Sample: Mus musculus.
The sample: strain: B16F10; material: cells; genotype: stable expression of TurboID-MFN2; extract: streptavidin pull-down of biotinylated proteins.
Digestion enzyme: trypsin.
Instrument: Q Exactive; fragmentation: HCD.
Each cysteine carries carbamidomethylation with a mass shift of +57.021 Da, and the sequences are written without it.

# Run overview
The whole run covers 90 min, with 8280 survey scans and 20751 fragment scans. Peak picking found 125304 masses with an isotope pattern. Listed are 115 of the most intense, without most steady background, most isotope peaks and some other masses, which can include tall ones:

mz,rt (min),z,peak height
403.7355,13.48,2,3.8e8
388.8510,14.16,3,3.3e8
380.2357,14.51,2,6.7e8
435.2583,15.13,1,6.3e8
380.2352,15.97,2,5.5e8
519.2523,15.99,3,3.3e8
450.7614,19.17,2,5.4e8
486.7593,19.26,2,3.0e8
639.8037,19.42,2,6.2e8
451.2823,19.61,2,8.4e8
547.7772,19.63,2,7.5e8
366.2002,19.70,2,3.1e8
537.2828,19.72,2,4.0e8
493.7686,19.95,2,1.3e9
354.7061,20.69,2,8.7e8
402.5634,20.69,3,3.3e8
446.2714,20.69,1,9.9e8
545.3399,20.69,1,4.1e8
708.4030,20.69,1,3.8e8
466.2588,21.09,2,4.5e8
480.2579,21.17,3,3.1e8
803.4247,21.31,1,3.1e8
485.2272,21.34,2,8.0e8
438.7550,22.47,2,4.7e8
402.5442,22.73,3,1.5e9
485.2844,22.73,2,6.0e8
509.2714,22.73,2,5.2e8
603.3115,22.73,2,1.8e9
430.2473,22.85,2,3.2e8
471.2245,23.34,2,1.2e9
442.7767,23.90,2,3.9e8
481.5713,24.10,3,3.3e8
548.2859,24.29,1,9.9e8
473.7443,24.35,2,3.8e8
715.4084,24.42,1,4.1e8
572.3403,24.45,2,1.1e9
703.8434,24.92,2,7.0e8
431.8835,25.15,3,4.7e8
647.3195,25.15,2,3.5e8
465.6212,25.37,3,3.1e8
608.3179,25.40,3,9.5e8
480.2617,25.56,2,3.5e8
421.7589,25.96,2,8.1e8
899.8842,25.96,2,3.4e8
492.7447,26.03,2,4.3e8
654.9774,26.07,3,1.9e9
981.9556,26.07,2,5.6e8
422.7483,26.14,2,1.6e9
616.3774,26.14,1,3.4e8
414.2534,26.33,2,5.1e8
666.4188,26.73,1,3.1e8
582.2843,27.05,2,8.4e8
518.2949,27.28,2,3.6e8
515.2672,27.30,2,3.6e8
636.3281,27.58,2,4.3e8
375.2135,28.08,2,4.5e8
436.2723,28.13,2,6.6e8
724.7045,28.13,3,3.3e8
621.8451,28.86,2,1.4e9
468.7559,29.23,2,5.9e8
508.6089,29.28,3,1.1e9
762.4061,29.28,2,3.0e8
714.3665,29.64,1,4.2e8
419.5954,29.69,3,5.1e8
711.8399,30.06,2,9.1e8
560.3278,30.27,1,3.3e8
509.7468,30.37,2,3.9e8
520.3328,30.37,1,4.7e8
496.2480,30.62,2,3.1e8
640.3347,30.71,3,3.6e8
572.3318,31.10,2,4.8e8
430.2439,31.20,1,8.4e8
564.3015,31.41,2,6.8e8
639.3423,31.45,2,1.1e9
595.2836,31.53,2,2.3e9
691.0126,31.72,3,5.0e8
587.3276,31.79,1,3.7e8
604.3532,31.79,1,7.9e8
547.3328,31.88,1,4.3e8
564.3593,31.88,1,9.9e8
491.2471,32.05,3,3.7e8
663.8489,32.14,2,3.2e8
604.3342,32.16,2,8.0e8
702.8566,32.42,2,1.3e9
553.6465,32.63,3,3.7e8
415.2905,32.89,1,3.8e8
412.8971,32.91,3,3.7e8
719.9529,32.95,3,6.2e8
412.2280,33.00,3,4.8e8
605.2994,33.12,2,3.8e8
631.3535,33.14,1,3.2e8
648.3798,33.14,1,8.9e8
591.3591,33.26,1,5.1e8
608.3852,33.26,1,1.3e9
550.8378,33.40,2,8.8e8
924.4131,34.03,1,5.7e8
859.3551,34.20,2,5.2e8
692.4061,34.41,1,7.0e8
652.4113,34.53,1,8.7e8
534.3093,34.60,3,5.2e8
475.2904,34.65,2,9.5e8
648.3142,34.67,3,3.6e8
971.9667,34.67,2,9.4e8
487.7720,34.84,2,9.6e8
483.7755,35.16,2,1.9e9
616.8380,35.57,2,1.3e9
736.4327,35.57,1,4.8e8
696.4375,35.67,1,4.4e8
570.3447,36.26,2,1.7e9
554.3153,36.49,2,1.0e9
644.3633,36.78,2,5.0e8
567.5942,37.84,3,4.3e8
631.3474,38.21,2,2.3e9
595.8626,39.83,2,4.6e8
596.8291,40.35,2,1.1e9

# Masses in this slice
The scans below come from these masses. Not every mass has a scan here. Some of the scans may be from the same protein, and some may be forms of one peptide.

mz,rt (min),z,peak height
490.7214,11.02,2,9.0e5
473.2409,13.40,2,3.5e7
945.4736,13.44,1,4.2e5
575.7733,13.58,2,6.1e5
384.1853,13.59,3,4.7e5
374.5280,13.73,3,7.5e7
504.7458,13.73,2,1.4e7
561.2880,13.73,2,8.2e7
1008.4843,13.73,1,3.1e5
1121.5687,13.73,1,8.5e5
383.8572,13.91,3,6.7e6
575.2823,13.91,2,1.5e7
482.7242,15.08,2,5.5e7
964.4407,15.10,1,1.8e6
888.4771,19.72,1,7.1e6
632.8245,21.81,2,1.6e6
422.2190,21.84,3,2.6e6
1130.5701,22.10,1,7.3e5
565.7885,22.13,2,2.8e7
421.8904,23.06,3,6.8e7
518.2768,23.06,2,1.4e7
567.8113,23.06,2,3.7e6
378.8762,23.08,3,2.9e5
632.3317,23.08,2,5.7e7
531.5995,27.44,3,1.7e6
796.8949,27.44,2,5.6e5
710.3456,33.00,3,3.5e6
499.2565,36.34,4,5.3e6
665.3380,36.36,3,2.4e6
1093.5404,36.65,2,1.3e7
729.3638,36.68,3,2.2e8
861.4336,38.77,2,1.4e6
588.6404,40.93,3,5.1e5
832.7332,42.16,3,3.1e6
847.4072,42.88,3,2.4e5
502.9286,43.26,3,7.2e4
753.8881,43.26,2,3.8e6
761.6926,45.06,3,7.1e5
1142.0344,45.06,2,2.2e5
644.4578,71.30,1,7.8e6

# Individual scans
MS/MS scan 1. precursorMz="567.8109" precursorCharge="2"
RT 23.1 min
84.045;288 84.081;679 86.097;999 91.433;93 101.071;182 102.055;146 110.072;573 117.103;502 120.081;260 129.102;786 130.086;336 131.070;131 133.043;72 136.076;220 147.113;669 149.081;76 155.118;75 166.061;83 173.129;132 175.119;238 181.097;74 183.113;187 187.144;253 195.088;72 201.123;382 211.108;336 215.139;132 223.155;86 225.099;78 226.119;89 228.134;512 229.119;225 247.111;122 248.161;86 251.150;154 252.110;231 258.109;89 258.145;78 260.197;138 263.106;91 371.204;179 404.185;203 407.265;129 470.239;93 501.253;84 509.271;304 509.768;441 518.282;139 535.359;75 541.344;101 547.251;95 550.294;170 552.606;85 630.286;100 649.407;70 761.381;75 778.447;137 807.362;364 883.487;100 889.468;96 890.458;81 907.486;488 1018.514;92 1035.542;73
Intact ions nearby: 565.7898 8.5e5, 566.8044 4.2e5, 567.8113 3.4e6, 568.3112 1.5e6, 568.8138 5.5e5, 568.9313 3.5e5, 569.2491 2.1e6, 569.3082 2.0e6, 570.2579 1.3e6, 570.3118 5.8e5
Sequence: VQEENKFLK [firm, 99%]
Assignments:
84.045 immonium E-18
84.081 immonium K-17
86.097 immonium L/I
101.071 immonium Q
102.055 immonium E
120.081 immonium F
129.102 y1-18
130.086 y1-17
147.113 y1
211.108 b2-17
228.134 b2
260.197 y2
407.265 y3
509.271 y8-18^2+
509.768 y8-17^2+
518.282 y8^2+
535.359 y4
649.407 y5
778.447 y6
889.468 y7-18
890.458 y7-17
907.486 y7
1018.514 y8-17
1035.542 y8

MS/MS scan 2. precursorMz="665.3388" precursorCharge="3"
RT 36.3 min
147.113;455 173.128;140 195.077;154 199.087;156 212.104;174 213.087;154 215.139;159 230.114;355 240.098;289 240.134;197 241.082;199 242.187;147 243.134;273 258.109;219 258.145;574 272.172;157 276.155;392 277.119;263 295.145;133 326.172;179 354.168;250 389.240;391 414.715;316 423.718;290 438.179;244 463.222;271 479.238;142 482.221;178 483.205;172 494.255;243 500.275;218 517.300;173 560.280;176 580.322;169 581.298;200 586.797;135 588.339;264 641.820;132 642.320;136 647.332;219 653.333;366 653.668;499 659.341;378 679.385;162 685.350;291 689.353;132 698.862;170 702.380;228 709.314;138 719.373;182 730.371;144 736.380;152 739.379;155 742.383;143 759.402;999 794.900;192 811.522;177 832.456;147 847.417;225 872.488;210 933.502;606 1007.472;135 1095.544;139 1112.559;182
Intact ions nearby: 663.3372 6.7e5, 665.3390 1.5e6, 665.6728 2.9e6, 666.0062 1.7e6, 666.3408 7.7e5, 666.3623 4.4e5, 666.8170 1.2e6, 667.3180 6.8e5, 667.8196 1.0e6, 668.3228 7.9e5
Sequence: QEIEVLKEEIGNAQLEK, carrying an aluminium ion in place of three protons (+23.958 Da) at an undetermined site [good, 90%]
Assignments:
147.113 y1
215.139 int EI-28
230.114 a2
240.098 b2-18
241.082 b2-17
242.187 int LK
243.134 int EI
258.109 b2
258.145 y2-18
276.155 y2
354.168 b3-17
389.240 y3
482.221 b4-18
483.205 b4-17
494.255 int VLKE[+23.9581]
500.275 y4-17
517.300 y4
581.298 b5-18
588.339 y5
641.820 y11^2+
642.320 y11^2+ isotope
659.341 precursor-18^3+
685.350 y6-17
689.353 y12-18^2+
702.380 y6
739.379 y13-17^2+
742.383 y7-17
759.402 y7
872.488 y8

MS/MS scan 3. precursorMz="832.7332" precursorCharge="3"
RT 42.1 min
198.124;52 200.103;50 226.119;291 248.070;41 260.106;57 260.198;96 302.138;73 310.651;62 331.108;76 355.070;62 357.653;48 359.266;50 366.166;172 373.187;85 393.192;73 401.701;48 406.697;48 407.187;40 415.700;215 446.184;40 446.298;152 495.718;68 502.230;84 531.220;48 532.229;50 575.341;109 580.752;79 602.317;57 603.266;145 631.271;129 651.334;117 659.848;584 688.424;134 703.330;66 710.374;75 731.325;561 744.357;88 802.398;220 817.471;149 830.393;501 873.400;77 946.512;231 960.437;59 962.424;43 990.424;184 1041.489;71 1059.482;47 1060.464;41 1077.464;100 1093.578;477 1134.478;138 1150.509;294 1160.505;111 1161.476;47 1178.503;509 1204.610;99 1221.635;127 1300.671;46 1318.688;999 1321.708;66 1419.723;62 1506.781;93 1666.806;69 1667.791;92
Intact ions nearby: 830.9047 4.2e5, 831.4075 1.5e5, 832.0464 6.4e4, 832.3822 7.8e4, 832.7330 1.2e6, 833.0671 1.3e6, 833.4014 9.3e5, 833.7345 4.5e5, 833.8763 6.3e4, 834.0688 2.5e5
Sequence: GRGTCAQVCSTPQFEELESVLK [firm, 99%]
Assignments:
198.124 int PQ-28
200.103 int AQ
226.119 int PQ
248.070 int CS
260.106 int VC
260.198 y2
302.138 b6^2+
357.653 b7-17^2+
359.266 y3
366.166 b7^2+
373.187 int PQF
406.697 b8-18^2+
407.187 b8-17^2+
415.700 b8^2+
446.298 y4
495.718 b9^2+
502.230 int PQFE
532.229 b5
575.341 y5
580.752 b11-18^2+
602.317 y10-18^2+
603.266 b6
631.271 int PQFEE
651.334 y11-17^2+
659.848 y11^2+
688.424 y6
703.330 a7
710.374 y12^2+
731.325 b7
744.357 int PQFEEL
802.398 a8
817.471 y7
830.393 b8
946.512 y8
962.424 a9
990.424 b9
1060.464 b19-18^2+
1077.464 b10
1093.578 y9
1150.509 a11
1160.505 b11-18
1161.476 b11-17
1178.503 b11
1204.610 y10-17
1221.635 y10
1300.671 y11-18
1318.688 y11
1419.723 y12
1506.781 y13
1666.806 y14

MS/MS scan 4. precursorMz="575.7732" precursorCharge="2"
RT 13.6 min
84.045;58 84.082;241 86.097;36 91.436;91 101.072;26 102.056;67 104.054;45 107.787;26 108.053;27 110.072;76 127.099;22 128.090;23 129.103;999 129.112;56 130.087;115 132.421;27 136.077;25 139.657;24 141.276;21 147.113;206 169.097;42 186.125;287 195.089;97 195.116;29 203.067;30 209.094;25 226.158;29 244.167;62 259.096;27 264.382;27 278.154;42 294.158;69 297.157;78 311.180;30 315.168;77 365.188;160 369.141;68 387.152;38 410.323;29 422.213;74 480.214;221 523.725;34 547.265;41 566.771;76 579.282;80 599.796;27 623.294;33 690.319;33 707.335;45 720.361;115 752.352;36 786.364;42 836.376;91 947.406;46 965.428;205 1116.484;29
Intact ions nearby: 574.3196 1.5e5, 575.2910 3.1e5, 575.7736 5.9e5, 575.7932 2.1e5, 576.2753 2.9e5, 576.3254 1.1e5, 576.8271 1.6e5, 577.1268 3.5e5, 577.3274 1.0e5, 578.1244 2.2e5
Sequence: GKEEQVN[+0.9840]SMK [firm, 99%]
Assignments:
84.045 immonium E-18
84.082 immonium K-17
101.072 immonium Q
102.056 immonium E
104.054 immonium M
129.103 y1-18
130.087 y1-17
147.113 y1
169.097 b2-17
186.125 b2
203.067 int N[+0.9840]S
259.096 int EE
278.154 y2
297.157 b3-18
315.168 b3
365.188 y3
369.141 int EEQ-18
387.152 int EEQ
480.214 y4
547.265 y9^2+
566.771 precursor-18^2+
579.282 y5
690.319 y6-17
707.335 y6
786.364 b7
836.376 y7
947.406 y8-18
965.428 y8

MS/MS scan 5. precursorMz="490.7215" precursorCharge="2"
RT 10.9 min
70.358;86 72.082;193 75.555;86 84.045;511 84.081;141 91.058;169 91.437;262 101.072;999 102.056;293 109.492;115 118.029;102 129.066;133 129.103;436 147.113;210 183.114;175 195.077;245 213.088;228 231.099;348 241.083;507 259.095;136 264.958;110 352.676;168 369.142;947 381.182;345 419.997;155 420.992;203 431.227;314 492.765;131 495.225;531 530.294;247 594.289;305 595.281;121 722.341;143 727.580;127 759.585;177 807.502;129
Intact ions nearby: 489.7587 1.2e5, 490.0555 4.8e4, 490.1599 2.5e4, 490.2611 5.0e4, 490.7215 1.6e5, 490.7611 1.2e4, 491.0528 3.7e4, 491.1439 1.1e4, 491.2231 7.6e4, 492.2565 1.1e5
Sequence: EEQVNSM[+15.9949]K [firm, 99%]
Assignments:
72.082 immonium V
84.045 immonium E-18
84.081 immonium K-17
101.072 immonium Q
102.056 a1
129.103 y1-18
147.113 y1
231.099 a2
241.083 b2-18
259.095 b2
352.676 y6-18^2+
369.142 b3-18
381.182 y3
431.227 y4-64
495.225 y4
530.294 y5-64
594.289 y5

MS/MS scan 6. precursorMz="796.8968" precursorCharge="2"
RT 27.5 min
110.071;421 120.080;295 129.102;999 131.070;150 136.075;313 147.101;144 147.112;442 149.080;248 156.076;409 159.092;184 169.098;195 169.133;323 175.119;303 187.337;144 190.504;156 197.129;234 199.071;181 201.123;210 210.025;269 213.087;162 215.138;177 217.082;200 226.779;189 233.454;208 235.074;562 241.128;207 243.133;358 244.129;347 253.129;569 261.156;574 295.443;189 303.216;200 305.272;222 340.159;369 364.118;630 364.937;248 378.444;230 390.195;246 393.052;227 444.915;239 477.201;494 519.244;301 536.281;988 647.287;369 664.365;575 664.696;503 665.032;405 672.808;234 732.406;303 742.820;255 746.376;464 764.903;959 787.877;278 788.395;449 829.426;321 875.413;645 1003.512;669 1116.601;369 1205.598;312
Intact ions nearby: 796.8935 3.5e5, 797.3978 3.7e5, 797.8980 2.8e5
Sequence: M[+15.9949]SELLKEVQEENK [firm, 99%]
Assignments:
129.102 y1-18
147.112 y1
235.074 b2
244.129 y2-17
261.156 y2
364.118 b3
390.195 y3
477.201 b4
519.244 y4
647.287 y5
746.376 y6
787.877 precursor-18^2+
788.395 precursor-17^2+
829.426 b7-18
875.413 y7
1003.512 y8
1116.601 y9

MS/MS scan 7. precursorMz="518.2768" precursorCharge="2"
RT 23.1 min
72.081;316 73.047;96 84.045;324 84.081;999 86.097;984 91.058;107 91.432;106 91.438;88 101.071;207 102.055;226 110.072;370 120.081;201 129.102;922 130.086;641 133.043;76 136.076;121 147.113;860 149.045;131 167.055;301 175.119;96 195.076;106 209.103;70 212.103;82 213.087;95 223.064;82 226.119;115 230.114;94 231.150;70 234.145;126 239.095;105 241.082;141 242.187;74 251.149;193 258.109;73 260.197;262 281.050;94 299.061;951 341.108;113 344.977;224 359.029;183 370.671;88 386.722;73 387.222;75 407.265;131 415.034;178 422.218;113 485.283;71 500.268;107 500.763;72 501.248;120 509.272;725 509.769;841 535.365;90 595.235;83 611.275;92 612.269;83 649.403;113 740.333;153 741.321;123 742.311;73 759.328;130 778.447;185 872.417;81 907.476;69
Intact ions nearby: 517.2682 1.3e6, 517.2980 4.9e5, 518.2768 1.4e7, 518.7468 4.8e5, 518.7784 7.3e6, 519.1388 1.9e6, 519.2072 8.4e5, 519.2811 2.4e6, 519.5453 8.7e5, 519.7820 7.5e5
Against scan 1, the neutral mass is about 99.07 Da lighter. The two peak together, so the shorter may have broken off the longer in the ion source. Recurring here: scan 1's y1, y2, y3, y4, y5 and y6.
Sequence: QEENKFLK [firm, 99%]
Assignments:
84.045 immonium E-18
84.081 immonium K-17
86.097 immonium L/I
101.071 a1
102.055 immonium E
120.081 immonium F
129.102 y1-18
130.086 y1-17
147.113 y1
230.114 a2
241.082 b2-17
242.187 y2-18
258.109 b2
260.197 y2
407.265 y3
509.272 precursor-18^2+
509.769 precursor-17^2+
535.365 y4
611.275 b5-18
649.403 y5
759.328 b6-17
778.447 y6
872.417 b7-17

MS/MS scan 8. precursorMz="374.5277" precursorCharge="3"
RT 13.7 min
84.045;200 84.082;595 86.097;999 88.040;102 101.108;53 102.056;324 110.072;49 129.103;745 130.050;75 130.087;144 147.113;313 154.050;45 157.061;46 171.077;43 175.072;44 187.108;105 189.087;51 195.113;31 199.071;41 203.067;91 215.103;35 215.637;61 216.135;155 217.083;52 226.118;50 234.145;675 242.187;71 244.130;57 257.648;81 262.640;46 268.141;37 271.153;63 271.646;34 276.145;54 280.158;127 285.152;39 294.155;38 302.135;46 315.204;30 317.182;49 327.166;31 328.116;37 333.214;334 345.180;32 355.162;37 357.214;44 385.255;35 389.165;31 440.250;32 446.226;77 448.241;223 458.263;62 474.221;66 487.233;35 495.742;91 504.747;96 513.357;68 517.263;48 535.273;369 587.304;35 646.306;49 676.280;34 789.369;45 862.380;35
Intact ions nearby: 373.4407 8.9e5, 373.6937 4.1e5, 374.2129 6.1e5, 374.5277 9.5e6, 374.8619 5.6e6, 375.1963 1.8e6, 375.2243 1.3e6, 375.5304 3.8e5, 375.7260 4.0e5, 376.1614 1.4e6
Sequence: LKDTESDVSK [firm, 99%]
Assignments:
84.045 immonium E-18
84.082 immonium K-17
86.097 immonium L/I
88.040 immonium D
101.108 immonium K
102.056 immonium E
129.103 y1-18
130.087 y1-17
147.113 y1
175.072 int SD-28
187.108 int VS
189.087 int DT-28
199.071 int DT-18
203.067 int SD
215.103 int DV
216.135 y2-18
217.083 int DT
234.145 y2
242.187 b2
244.130 int KD
268.141 y5^2+
285.152 b5-18^2+
294.155 b5^2+
302.135 int SDV
315.204 y3-18
327.166 int KDT-18
333.214 y3
345.180 int KDT
357.214 b3
389.165 int SDVS
440.250 b4-18
448.241 y4
458.263 b4
474.221 int KDTE
495.742 y9-18^2+
504.747 y9^2+
517.263 y5-18
535.273 y5
587.304 b5
646.306 y6-18
789.369 b7
862.380 y8-18

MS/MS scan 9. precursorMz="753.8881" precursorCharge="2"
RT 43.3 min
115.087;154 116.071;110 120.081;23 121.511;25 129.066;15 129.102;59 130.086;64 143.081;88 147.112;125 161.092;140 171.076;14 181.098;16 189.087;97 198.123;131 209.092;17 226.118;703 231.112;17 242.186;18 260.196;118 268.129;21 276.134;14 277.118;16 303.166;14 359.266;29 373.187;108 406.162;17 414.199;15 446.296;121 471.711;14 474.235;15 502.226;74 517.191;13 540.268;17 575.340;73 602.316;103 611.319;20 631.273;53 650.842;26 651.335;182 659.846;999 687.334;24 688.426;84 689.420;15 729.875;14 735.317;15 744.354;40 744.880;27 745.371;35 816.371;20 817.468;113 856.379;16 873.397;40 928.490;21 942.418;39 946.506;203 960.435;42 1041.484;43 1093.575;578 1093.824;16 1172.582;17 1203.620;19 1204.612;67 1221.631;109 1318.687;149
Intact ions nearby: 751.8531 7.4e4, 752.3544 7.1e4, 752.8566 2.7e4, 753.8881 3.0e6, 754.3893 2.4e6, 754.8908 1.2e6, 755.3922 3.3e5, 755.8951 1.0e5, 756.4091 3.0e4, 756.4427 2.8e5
Against scan 3, this peptide measures about 989.42 Da lighter. Recurring here: scan 3's y5, y6, y7, y8, y9, y10, y11 and y11^2+. Shifted by that mass: that scan's b11 to 189.087 (b2 here).
Sequence: STPQFEELESVLK [firm, 99%]
Assignments:
120.081 immonium F
129.102 y1-18
130.086 y1-17
147.112 y1
161.092 a2
171.076 b2-18
189.087 b2
198.123 int PQ-28
226.118 int PQ
242.186 y2-18
260.196 y2
268.129 b3-18
276.134 int QF
277.118 int FE
359.266 y3
373.187 int PQF
406.162 int FEE
414.199 b4
446.296 y4
474.235 int TPQF
502.226 int PQFE
575.340 y5
602.316 y10-18^2+
611.319 y10^2+
631.273 int PQFEE
650.842 y11-18^2+
651.335 y11-17^2+
659.846 y11^2+
688.426 y6
744.354 int PQFEEL
744.880 precursor-18^2+
745.371 precursor-17^2+
817.468 y7
928.490 y8-18
946.506 y8
1093.575 y9
1203.620 y10-18
1204.612 y10-17
1221.631 y10
1318.687 y11

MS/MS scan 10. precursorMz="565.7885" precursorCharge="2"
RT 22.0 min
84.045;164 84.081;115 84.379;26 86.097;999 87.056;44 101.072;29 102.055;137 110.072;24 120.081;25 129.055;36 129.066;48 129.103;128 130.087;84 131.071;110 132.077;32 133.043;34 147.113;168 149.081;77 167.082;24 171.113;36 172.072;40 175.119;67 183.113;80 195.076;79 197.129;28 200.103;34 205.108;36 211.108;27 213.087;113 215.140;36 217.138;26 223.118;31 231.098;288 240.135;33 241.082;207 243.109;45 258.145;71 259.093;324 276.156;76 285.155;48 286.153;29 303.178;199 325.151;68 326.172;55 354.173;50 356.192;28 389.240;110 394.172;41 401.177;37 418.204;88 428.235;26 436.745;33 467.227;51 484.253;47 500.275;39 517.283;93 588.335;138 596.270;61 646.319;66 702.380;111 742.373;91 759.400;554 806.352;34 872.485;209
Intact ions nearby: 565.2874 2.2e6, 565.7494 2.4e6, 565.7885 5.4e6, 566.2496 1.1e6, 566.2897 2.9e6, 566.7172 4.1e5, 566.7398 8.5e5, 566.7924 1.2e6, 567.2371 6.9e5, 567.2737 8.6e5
Compared with scan 2, the neutral mass is about 863.43 Da lighter. Recurring here: that scan's y1, y2, y3, y5, y6, y7 and y8.
Sequence: EEIGNAQLEK [firm, 99%]
Assignments:
84.045 immonium E-18
84.081 immonium K-17
86.097 immonium L/I
87.056 immonium N
101.072 immonium Q
102.055 a1
129.103 y1-18
130.087 y1-17
147.113 y1
171.113 int IG
172.072 int GN
200.103 int AQ
231.098 a2
241.082 b2-18
243.109 int GNA
258.145 y2-18
259.093 b2
276.156 y2
285.155 int IGN
356.192 int IGNA
389.240 y3
428.235 y8-17^2+
436.745 y8^2+
500.275 y4-17
588.335 y5
596.270 b6-18
702.380 y6
742.373 y7-17
759.400 y7
872.485 y8

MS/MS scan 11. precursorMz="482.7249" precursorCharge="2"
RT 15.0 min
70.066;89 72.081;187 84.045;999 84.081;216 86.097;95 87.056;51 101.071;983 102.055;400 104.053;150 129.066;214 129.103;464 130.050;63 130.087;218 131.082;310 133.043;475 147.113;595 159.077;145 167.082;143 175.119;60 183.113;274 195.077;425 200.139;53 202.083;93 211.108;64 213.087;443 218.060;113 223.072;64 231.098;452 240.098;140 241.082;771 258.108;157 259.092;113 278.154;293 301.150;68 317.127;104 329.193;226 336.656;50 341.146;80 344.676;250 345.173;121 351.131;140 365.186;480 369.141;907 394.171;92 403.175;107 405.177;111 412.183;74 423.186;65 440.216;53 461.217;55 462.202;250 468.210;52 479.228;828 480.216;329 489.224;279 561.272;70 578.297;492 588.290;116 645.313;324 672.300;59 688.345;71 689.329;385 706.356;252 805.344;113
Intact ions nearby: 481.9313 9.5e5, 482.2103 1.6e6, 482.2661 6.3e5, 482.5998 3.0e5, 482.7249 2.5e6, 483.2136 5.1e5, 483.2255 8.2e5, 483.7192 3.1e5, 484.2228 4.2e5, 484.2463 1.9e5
Relative to scan 5, this peptide measures about 15.99 Da lighter. Recurring here: scan 5's b2 and y1. Shifted by that mass: scan 5's y3 to 365.186, y4 to 479.228, y5 to 578.297.
Sequence: EEQVNSMK [firm, 99%]
Assignments:
72.081 immonium V
84.045 immonium E-18
84.081 immonium K-17
87.056 immonium N
101.071 immonium Q
102.055 a1
104.053 immonium M
129.103 y1-18
130.087 y1-17
147.113 y1
202.083 int NS
231.098 a2
240.098 int EQ-18
241.082 b2-18
258.108 int EQ
259.092 b2
278.154 y2
301.150 int VNS
344.676 y6-18^2+
365.186 y3
369.141 b3-18
461.217 y4-18
462.202 y4-17
468.210 b4-18
479.228 y4
561.272 y5-17
578.297 y5
688.345 y6-18
689.329 y6-17
706.356 y6

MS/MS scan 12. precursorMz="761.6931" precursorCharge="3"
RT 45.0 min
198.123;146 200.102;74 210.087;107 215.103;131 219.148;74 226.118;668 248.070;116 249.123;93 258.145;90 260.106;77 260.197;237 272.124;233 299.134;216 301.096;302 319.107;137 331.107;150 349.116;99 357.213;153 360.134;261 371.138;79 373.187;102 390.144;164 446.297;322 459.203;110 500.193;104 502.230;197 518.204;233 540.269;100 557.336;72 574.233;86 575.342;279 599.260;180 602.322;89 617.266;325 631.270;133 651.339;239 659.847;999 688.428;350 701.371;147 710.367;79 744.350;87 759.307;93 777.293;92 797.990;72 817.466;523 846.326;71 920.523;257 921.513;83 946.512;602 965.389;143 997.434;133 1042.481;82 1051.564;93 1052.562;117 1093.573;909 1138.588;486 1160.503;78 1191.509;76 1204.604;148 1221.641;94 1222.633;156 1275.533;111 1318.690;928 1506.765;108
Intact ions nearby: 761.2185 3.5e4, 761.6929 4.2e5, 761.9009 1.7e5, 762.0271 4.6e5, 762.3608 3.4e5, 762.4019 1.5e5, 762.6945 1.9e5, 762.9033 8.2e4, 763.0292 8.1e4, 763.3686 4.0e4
Against scan 3, this peptide measures about 213.12 Da lighter. Shared peaks include that scan's y7, y8, y9, y10, y11, y11^2+, y12^2+ and y13. Shifted by that mass: scan 3's b5 to 319.107 (b3 here), b6 to 390.144 (b4 here), b7 to 518.204 (b5 here), b8 to 617.266 (b6 here), b9 to 777.293 (b7 here).
Sequence: GTCAQVCSTPQFEELESVLK [firm, 99%]
Assignments:
198.123 int PQ-28
200.102 int AQ
226.118 int PQ
248.070 int CS
260.106 int VC
260.197 y2
301.096 b3-18
319.107 b3
331.107 int CST-18
349.116 int CST
360.134 int CAQ
373.187 int PQF
390.144 b4
446.297 y4
459.203 int CAQV
500.193 b5-18
502.230 int PQFE
518.204 b5
557.336 y5-18
575.342 y5
599.260 b6-18
602.322 y10-18^2+
617.266 b6
631.270 int PQFEE
651.339 y11-17^2+
659.847 y11^2+
688.428 y6
701.371 y12-18^2+
710.367 y12^2+
777.293 b7
817.466 y7
846.326 b8-18
946.512 y8
965.389 b9
1093.573 y9
1204.604 y10-17
1221.641 y10
1318.690 y11
1506.765 y13
Likely interfering peptide: VDGISMSFQNLLAK, 2+, precursor 761.90. Ions: b2 215.103, b3 272.124, y8 920.523, y9 1051.564, y10 1138.588

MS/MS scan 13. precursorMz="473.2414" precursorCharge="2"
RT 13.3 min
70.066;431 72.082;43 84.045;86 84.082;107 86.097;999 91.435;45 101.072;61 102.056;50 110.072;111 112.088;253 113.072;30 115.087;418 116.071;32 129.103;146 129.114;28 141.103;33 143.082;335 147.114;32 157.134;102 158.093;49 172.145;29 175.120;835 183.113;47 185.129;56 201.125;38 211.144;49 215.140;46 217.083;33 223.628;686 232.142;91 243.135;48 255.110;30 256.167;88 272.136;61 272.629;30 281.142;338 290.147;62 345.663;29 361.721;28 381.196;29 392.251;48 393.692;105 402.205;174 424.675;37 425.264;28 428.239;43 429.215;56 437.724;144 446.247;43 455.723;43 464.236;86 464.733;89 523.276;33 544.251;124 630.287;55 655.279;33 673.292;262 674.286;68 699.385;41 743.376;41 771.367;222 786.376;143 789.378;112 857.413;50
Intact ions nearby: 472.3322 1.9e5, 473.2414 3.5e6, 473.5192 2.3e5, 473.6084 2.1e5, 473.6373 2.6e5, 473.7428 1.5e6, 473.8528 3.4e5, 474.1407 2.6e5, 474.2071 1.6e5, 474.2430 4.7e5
Sequence: AALEDRDR [firm, 99%]
Assignments:
84.045 immonium E-18
86.097 immonium L/I
102.056 immonium E
112.088 immonium R-17
115.087 a2
129.114 immonium R
143.082 b2
157.134 int AL-28
158.093 y1-17
175.120 y1
185.129 int AL
215.140 int LE-28
243.135 int LE
256.167 b3
272.136 y2-18
272.629 y4-17^2+
281.142 y4^2+
290.147 y2
345.663 y5^2+
393.692 y6-17^2+
402.205 y6^2+
428.239 y3-18
437.724 y7^2+
446.247 y3
464.236 precursor-18^2+
464.733 precursor-17^2+
544.251 y4-17
673.292 y5-17
743.376 a7
771.367 b7
786.376 y6-17
857.413 y7-17

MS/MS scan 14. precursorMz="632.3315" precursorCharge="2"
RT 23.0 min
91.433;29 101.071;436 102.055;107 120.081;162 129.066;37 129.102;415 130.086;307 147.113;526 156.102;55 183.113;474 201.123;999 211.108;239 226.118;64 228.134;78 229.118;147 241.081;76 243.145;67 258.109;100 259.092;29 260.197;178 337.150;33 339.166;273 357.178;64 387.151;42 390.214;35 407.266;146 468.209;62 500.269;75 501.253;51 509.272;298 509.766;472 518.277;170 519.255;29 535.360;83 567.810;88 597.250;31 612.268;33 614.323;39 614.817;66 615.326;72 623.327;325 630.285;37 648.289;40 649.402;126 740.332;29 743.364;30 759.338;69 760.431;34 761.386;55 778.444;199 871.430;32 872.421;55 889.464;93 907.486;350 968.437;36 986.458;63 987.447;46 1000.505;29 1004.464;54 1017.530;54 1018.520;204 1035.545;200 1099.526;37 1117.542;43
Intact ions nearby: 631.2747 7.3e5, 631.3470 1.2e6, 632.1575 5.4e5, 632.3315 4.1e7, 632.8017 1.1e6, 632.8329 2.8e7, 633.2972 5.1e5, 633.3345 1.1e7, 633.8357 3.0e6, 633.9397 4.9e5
Relative to scan 1, the neutral mass is about 129.04 Da heavier. The two peak together, so the shorter may have broken off the longer in the ion source. Shared peaks include scan 1's y2, y3, y4, y5, y6, y7, y8 and y8^2+. Moved by the same mass: scan 1's b2 to 357.178 (b3 here).
Sequence: EVQEENKFLK [firm, 99%]
Assignments:
101.071 immonium Q
102.055 a1
120.081 immonium F
129.102 y1-18
130.086 y1-17
147.113 y1
201.123 a2
211.108 b2-18
228.134 int VQ
229.118 b2
241.081 int EE-18
243.145 int NK
258.109 int QE
259.092 int EE
260.197 y2
339.166 b3-18
357.178 b3
387.151 int QEE
390.214 int NKF
407.266 y3
468.209 b4-18
509.272 y8-18^2+
509.766 y8-17^2+
518.277 y8^2+
519.255 int ENKF
535.360 y4
567.810 y9^2+
597.250 b5-18
623.327 precursor-18^2+
649.402 y5
760.431 y6-18
778.444 y6
907.486 y7
986.458 b8-18
987.447 b8-17
1004.464 b8
1017.530 y8-18
1018.520 y8-17
1035.545 y8
1117.542 b9

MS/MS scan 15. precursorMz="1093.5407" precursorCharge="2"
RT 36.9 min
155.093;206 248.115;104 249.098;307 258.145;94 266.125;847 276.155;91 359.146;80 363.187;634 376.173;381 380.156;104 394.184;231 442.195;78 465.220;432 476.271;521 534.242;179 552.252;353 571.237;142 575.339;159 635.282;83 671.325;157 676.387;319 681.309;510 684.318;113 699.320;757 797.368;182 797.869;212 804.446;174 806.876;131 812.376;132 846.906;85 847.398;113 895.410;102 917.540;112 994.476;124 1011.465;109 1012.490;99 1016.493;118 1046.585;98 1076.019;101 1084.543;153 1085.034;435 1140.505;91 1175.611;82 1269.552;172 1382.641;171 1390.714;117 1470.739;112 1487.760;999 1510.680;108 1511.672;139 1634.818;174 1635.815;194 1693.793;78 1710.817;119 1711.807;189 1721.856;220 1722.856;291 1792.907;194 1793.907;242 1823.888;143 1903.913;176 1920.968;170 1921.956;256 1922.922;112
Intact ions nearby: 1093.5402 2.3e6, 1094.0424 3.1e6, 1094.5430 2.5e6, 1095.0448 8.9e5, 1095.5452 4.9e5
Sequence: HQQASFPSQEELQTVISEK [firm, 99%]
Assignments:
248.115 b2-18
249.098 b2-17
258.145 y2-18
266.125 b2
276.155 y2
363.187 y3
376.173 b3-18
394.184 b3
442.195 int PSQE
465.220 b4
476.271 y4
534.242 b5-18
552.252 b5
571.237 int PSQEE
575.339 y5
635.282 b11^2+
671.325 a6
676.387 y6
681.309 b6-18
684.318 int PSQEEL
699.320 b6
797.368 b14-18^2+
797.869 b14-17^2+
804.446 y7
846.906 b15-18^2+
847.398 b15-17^2+
917.540 y8
1011.465 b9
1016.493 y18-17^2+
1046.585 y9
1084.543 precursor-18^2+
1085.034 precursor-17^2+
1140.505 b10
1175.611 y10
1269.552 b11
1382.641 b12
1390.714 y12
1470.739 y13-17
1487.760 y13
1510.680 b13
1511.672 b13 isotope
1634.818 y14
1635.815 y14 isotope
1693.793 b15-17
1710.817 b15
1711.807 b15 isotope
1721.856 y15
1722.856 y15 isotope
1792.907 y16
1793.907 y16 isotope
1823.888 b16
1903.913 y17-17
1920.968 y17
1921.956 y17 isotope

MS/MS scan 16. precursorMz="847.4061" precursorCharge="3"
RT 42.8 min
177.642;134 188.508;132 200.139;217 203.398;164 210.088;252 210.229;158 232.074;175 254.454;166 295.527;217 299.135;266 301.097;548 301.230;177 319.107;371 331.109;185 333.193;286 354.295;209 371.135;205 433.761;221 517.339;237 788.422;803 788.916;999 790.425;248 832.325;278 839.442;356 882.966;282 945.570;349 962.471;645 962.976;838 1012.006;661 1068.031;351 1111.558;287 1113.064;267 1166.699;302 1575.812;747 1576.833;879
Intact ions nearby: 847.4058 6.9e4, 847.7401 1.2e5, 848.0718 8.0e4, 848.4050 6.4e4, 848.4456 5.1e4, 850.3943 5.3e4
Against scan 12, this peptide measures about 257.14 Da heavier. Recurring here: that scan's b3. Shifted by that mass, divided by the ion's charge: scan 12's y2 to 517.339 (y4 here), y6 to 945.570 (y8 here), y11 to 1575.812 (y13 here), y11^2+ to 788.422 (y13^2+ here).
Sequence: GTCAQVCSTPQFEELESVLKEK [good, 90%]
Assignments:
301.097 b3-18
319.107 b3
517.339 y4
788.422 y13^2+
945.570 y8
962.471 y16^2+
962.976 y16^2+ isotope
1012.006 y17^2+
1111.558 y19^2+
1575.812 y13

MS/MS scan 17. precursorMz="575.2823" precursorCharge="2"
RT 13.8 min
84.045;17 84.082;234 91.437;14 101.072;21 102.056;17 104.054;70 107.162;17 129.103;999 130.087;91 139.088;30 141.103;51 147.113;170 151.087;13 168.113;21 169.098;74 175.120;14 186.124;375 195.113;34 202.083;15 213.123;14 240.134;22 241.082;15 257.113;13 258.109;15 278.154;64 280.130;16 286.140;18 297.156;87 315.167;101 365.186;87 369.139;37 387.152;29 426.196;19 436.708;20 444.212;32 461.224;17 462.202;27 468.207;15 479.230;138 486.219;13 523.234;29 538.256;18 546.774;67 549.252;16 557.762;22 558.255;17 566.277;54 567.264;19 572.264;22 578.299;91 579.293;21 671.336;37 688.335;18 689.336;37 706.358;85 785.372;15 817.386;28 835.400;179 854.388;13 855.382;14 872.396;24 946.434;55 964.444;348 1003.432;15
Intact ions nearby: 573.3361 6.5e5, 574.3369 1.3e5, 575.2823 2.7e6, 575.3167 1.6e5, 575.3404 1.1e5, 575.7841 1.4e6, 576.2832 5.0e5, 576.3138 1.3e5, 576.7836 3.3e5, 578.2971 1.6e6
Compared with scan 4, the neutral mass is about 0.98 Da lighter. The peaks in common include scan 4's b2, b3, y1, y2 and y3. Moved by the same mass: that scan's y4 to 479.230, y5 to 578.299, y6 to 706.358, y7 to 835.400, y8 to 964.444.
Sequence: GKEEQVNSMK [firm, 99%]
Assignments:
84.045 immonium E-18
84.082 immonium K-17
101.072 immonium Q
102.056 immonium E
104.054 immonium M
129.103 y1-18
130.087 y1-17
147.113 y1
168.113 b2-18
169.098 b2-17
186.124 b2
202.083 int NS
258.109 int EQ
278.154 y2
297.156 b3-18
315.167 b3
365.186 y3
369.139 int EEQ-18
387.152 int EEQ
426.196 b4-18
436.708 b8^2+
444.212 b4
461.224 y4-18
462.202 y4-17
479.230 y4
486.219 int EEQV
538.256 y9-17^2+
546.774 y9^2+
566.277 precursor-18^2+
572.264 b5
578.299 y5
671.336 b6
689.336 y6-17
706.358 y6
817.386 y7-18
835.400 y7
855.382 b8-17
946.434 y8-18
964.444 y8

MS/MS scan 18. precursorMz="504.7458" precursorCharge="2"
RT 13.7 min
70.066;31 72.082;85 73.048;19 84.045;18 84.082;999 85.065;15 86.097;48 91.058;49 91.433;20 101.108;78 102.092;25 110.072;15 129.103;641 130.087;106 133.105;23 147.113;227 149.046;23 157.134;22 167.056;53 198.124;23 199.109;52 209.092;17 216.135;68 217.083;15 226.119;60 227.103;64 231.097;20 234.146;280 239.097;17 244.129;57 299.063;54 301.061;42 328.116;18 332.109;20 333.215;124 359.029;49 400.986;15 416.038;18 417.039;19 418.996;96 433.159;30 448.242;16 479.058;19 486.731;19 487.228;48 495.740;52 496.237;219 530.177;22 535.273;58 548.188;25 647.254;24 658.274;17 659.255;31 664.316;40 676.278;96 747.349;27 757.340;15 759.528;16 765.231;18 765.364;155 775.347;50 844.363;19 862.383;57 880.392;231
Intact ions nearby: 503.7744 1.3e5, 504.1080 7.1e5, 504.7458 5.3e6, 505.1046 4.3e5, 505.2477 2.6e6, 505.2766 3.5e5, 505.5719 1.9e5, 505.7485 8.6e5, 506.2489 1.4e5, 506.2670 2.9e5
Relative to scan 8, the neutral mass is about 113.08 Da lighter. The two peak together, so the shorter may have broken off the longer in the ion source. Recurring here: scan 8's y1, y2, y3, y4 and y5. Shifted by that mass: that scan's b3 to 244.129 (b2 here), b7 to 676.278 (b6 here).
Sequence: KDTESDVSK [firm, 99%]
Assignments:
72.082 immonium V
84.045 immonium E-18
84.082 immonium K-17
101.108 a1
129.103 y1-18
130.087 y1-17
147.113 y1
216.135 a2
217.083 int DT
226.119 b2-18
227.103 b2-17
231.097 int TE
234.146 y2
244.129 b2
332.109 int ESD
333.215 y3
433.159 int DTES
448.242 y4
495.740 precursor-18^2+
496.237 precursor-17^2+
535.273 y5
658.274 b6-18
659.255 b6-17
664.316 y6
676.278 b6
747.349 y7-18
757.340 b7-18
765.364 y7
775.347 b7
844.363 b8-18
862.383 b8
880.392 y8

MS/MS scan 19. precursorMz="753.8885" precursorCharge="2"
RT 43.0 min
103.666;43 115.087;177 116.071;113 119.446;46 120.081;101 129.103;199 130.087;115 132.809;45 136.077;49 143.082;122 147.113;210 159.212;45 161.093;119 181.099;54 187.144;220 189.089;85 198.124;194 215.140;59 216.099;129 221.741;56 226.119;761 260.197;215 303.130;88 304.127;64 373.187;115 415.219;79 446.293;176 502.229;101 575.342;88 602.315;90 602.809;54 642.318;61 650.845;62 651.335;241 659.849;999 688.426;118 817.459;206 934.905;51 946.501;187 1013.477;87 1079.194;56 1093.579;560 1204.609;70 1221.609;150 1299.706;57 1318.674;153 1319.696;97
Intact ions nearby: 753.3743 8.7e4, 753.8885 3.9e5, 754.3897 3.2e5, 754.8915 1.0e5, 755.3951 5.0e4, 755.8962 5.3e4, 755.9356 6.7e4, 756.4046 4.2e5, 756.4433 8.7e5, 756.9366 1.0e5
The same precursor as scan 9 and at about the same time. Recurring here: that scan's y4, y5, y6, y7, y8, y9, y11 and y11^2+.
Sequence: STPQFEELESVLK [firm, 99%]
Assignments:
120.081 immonium F
129.103 y1-18
130.087 y1-17
147.113 y1
161.093 a2
189.089 b2
198.124 int PQ-28
226.119 int PQ
260.197 y2
373.187 int PQF
446.293 y4
502.229 int PQFE
575.342 y5
602.315 y10-18^2+
602.809 y10-17^2+
650.845 y11-18^2+
651.335 y11-17^2+
659.849 y11^2+
688.426 y6
817.459 y7
946.501 y8
1093.579 y9
1204.609 y10-17
1318.674 y11

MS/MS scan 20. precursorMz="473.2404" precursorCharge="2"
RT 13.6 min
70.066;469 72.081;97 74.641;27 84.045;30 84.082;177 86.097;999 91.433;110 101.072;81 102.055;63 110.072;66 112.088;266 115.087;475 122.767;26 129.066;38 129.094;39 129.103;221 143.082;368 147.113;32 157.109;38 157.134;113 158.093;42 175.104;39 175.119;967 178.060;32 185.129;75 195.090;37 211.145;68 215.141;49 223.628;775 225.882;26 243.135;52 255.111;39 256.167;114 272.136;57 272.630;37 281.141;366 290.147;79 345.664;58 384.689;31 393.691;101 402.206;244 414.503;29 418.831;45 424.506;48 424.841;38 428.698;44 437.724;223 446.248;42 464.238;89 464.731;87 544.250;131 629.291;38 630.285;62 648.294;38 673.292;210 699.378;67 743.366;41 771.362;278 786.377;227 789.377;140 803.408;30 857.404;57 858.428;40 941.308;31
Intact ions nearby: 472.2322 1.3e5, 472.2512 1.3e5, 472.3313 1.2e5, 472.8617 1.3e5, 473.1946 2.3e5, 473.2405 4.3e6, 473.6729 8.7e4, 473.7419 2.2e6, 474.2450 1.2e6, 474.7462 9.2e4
Same precursor as scan 13 and at about the same time. Recurring here: that scan's b7, y1, y2, y3, y4^2+, y5^2+, y6^2+ and y7^2+.
Sequence: AALEDRDR [firm, 99%]
Assignments:
84.045 immonium E-18
86.097 immonium L/I
102.055 immonium E
112.088 immonium R-17
115.087 a2
143.082 b2
157.109 y1-18
157.134 int AL-28
158.093 y1-17
175.119 y1
185.129 int AL
215.141 int LE-28
243.135 int LE
256.167 b3
272.136 y2-18
272.630 y4-17^2+
281.141 y4^2+
290.147 y2
345.664 y5^2+
393.691 y6-17^2+
402.206 y6^2+
437.724 y7^2+
446.248 y3
464.238 precursor-18^2+
464.731 precursor-17^2+
544.250 y4-17
673.292 y5-17
771.362 b7
786.377 y6-17
803.408 y6

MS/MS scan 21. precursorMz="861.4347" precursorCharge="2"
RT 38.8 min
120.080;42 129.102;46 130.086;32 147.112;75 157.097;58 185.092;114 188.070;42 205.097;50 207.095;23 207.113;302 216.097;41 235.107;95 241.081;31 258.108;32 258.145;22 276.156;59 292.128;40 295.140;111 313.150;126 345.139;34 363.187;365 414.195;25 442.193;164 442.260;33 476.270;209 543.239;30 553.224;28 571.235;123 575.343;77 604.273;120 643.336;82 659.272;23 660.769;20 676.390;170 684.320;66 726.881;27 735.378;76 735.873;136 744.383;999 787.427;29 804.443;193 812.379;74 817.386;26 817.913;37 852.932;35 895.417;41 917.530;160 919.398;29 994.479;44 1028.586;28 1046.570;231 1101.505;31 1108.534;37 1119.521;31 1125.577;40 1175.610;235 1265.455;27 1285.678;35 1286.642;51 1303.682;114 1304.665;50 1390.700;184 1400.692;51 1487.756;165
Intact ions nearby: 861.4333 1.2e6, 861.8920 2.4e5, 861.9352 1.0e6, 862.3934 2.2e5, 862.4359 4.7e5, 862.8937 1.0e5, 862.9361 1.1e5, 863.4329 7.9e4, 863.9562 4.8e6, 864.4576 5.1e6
Against scan 15, the neutral mass is about 464.21 Da lighter. Recurring here: that scan's y5, y6, y7, y8, y9, y10, y12 and y13. Shifted by that mass: that scan's b6 to 235.107 (b2 here).
Sequence: SFPSQEELQTVISEK [firm, 99%]
Assignments:
120.080 immonium F
129.102 y1-18
130.086 y1-17
147.112 y1
157.097 int PS-28
185.092 int PS
207.113 a2
216.097 int SQ
235.107 b2
258.108 int QE
258.145 y2-18
276.156 y2
295.140 int PSQ-18
313.150 int PSQ
345.139 int SQE
363.187 y3
442.193 int PSQE
476.270 y4
571.235 int PSQEE
575.343 y5
643.336 y11-18^2+
659.272 b6-17
676.390 y6
684.320 int PSQEEL
735.378 y13-18^2+
735.873 y13-17^2+
744.383 y13^2+
787.427 y7-17
804.443 y7
817.913 y14^2+
917.530 y8
1046.570 y9
1175.610 y10
1286.642 y11-17
1303.682 y11
1390.700 y12
1487.756 y13

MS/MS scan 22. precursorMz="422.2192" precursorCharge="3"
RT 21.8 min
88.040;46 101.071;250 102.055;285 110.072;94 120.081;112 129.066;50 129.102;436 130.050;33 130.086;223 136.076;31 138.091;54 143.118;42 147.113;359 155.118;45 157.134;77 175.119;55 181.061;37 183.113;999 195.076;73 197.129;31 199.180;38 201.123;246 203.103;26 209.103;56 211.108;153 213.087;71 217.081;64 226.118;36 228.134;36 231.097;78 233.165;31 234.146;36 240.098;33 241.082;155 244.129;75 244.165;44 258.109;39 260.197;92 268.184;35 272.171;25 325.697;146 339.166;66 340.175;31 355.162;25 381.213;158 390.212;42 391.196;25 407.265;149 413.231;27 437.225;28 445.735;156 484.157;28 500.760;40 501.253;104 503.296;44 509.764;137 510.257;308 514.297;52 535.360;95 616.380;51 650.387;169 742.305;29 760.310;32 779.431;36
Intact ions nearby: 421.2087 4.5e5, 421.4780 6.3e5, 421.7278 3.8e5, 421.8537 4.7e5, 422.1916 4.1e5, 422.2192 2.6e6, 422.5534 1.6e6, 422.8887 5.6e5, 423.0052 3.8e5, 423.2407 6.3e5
Against scan 14, the neutral mass is about 0.99 Da heavier. Shared peaks include that scan's y1, y2, y3 and y4. Shifted by that mass: that scan's y5 to 650.387, y6 to 779.431.
Sequence: EVQEEN[+0.9840]KFLK [firm, 99%]
Assignments:
101.071 immonium Q
102.055 a1
120.081 immonium F
129.102 y1-18
130.086 y1-17
147.113 y1
201.123 a2
211.108 b2-18
228.134 int VQ
240.098 int QE-18
244.129 int N[+0.9840]K
258.109 int QE
260.197 y2
268.184 y4^2+
325.697 y5^2+
339.166 b3-18
381.213 y6-18^2+
391.196 int N[+0.9840]KF
407.265 y3
445.735 y7-18^2+
509.764 y8-18^2+
510.257 y8-17^2+
535.360 y4
650.387 y5
779.431 y6

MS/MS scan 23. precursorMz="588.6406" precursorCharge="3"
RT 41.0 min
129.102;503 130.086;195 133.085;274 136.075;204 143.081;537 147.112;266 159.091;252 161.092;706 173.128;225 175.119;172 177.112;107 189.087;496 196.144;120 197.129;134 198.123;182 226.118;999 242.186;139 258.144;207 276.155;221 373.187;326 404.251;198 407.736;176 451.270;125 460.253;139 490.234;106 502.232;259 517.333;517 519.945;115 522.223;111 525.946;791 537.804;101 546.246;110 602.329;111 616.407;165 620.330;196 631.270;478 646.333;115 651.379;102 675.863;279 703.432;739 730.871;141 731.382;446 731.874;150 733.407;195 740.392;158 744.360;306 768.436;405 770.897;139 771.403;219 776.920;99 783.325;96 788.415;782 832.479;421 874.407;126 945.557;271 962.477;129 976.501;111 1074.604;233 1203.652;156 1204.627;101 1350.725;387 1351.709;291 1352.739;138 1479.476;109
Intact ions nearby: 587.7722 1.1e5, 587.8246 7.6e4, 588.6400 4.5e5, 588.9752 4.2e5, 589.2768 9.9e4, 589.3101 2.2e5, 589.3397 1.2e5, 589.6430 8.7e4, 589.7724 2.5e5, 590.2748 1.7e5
Relative to scan 19, the neutral mass is about 257.14 Da heavier. Shared peaks include that scan's b2 and y1. Moved by the same mass: scan 19's y2 to 517.333 (y4 here), y4 to 703.432 (y6 here), y5 to 832.479 (y7 here), y6 to 945.557 (y8 here), y7 to 1074.604 (y9 here).
Sequence: STPQFEELESVLKEK [firm, 99%]
Assignments:
129.102 y1-18
130.086 y1-17
147.112 y1
161.092 a2
189.087 b2
198.123 int PQ-28
226.118 int PQ
242.186 int LK
258.144 a3
276.155 y2
373.187 int PQF
404.251 y3
407.736 y7-18^2+
502.232 int PQFE
517.333 y4
525.946 y13^3+
537.804 y9^2+
602.329 y10^2+
616.407 y5
631.270 int PQFEE
675.863 y11^2+
703.432 y6
730.871 y12-18^2+
731.382 y12-17^2+
744.360 int PQFEEL
788.415 y13^2+
832.479 y7
945.557 y8
1074.604 y9
1203.652 y10
1350.725 y11

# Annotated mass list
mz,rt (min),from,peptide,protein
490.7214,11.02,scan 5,EEQVNSM[+15.9949]K,Ktn1
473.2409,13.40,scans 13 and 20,AALEDRDR,Ktn1
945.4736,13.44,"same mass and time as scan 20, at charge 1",AALEDRDR,Ktn1
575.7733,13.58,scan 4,GKEEQVN[+0.9840]SMK,Ktn1
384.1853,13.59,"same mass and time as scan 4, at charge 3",GKEEQVN[+0.9840]SMK,Ktn1
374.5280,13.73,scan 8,LKDTESDVSK,Ktn1
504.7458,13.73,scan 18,KDTESDVSK,Ktn1
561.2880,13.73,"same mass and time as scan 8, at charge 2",LKDTESDVSK,Ktn1
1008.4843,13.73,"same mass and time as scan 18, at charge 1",KDTESDVSK,Ktn1
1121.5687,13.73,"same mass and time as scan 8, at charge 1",LKDTESDVSK,Ktn1
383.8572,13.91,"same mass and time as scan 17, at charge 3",GKEEQVNSMK,Ktn1
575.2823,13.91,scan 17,GKEEQVNSMK,Ktn1
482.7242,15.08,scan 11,EEQVNSMK,Ktn1
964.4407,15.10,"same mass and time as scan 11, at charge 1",EEQVNSMK,Ktn1
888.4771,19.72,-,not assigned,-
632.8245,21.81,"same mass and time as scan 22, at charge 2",EVQEEN[+0.9840]KFLK,Ktn1
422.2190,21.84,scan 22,EVQEEN[+0.9840]KFLK,Ktn1
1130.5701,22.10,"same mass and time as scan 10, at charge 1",EEIGNAQLEK,Ktn1
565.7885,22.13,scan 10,EEIGNAQLEK,Ktn1
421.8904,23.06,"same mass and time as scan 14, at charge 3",EVQEENKFLK,Ktn1
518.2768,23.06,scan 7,QEENKFLK,Ktn1
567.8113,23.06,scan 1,VQEENKFLK,Ktn1
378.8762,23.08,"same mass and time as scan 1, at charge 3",VQEENKFLK,Ktn1
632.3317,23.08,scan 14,EVQEENKFLK,Ktn1
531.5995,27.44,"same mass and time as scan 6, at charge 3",M[+15.9949]SELLKEVQEENK,Ktn1
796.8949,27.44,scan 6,M[+15.9949]SELLKEVQEENK,Ktn1
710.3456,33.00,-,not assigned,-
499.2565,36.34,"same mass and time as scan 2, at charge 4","QEIEVLKEEIGNAQLEK, carrying an aluminium ion in place of three protons (+23.958 Da) at an undetermined site",Ktn1
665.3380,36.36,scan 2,QEIEVLKEEIGNAQLEK + an aluminium ion in place of three protons (+23.958 Da) (site open),Ktn1
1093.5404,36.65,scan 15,HQQASFPSQEELQTVISEK,Ktn1
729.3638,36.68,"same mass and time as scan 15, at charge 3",HQQASFPSQEELQTVISEK,Ktn1
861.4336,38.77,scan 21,SFPSQEELQTVISEK,Ktn1
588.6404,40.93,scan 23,STPQFEELESVLKEK,Ktn1
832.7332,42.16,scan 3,GRGTCAQVCSTPQFEELESVLK,Ktn1
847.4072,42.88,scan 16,GTCAQVCSTPQFEELESVLKEK,Ktn1
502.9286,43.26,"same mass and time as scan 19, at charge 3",STPQFEELESVLK,Ktn1
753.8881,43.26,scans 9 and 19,STPQFEELESVLK,Ktn1
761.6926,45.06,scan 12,GTCAQVCSTPQFEELESVLK,Ktn1
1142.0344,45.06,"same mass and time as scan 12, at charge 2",GTCAQVCSTPQFEELESVLK,Ktn1
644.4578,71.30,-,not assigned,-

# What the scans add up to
- Scans 1, 2, 3, 4, 5, 6, 7, 8, 9, 10, 11, 12, 13, 14, 15, 16, 17, 18, 19, 20, 21, 22 and 23: 18 peptides of Kinectin (Ktn1, Q61595). These scans cover residues 839-855, 874-891, 895-918, 929-954 and 962-980 of its 1327 residues.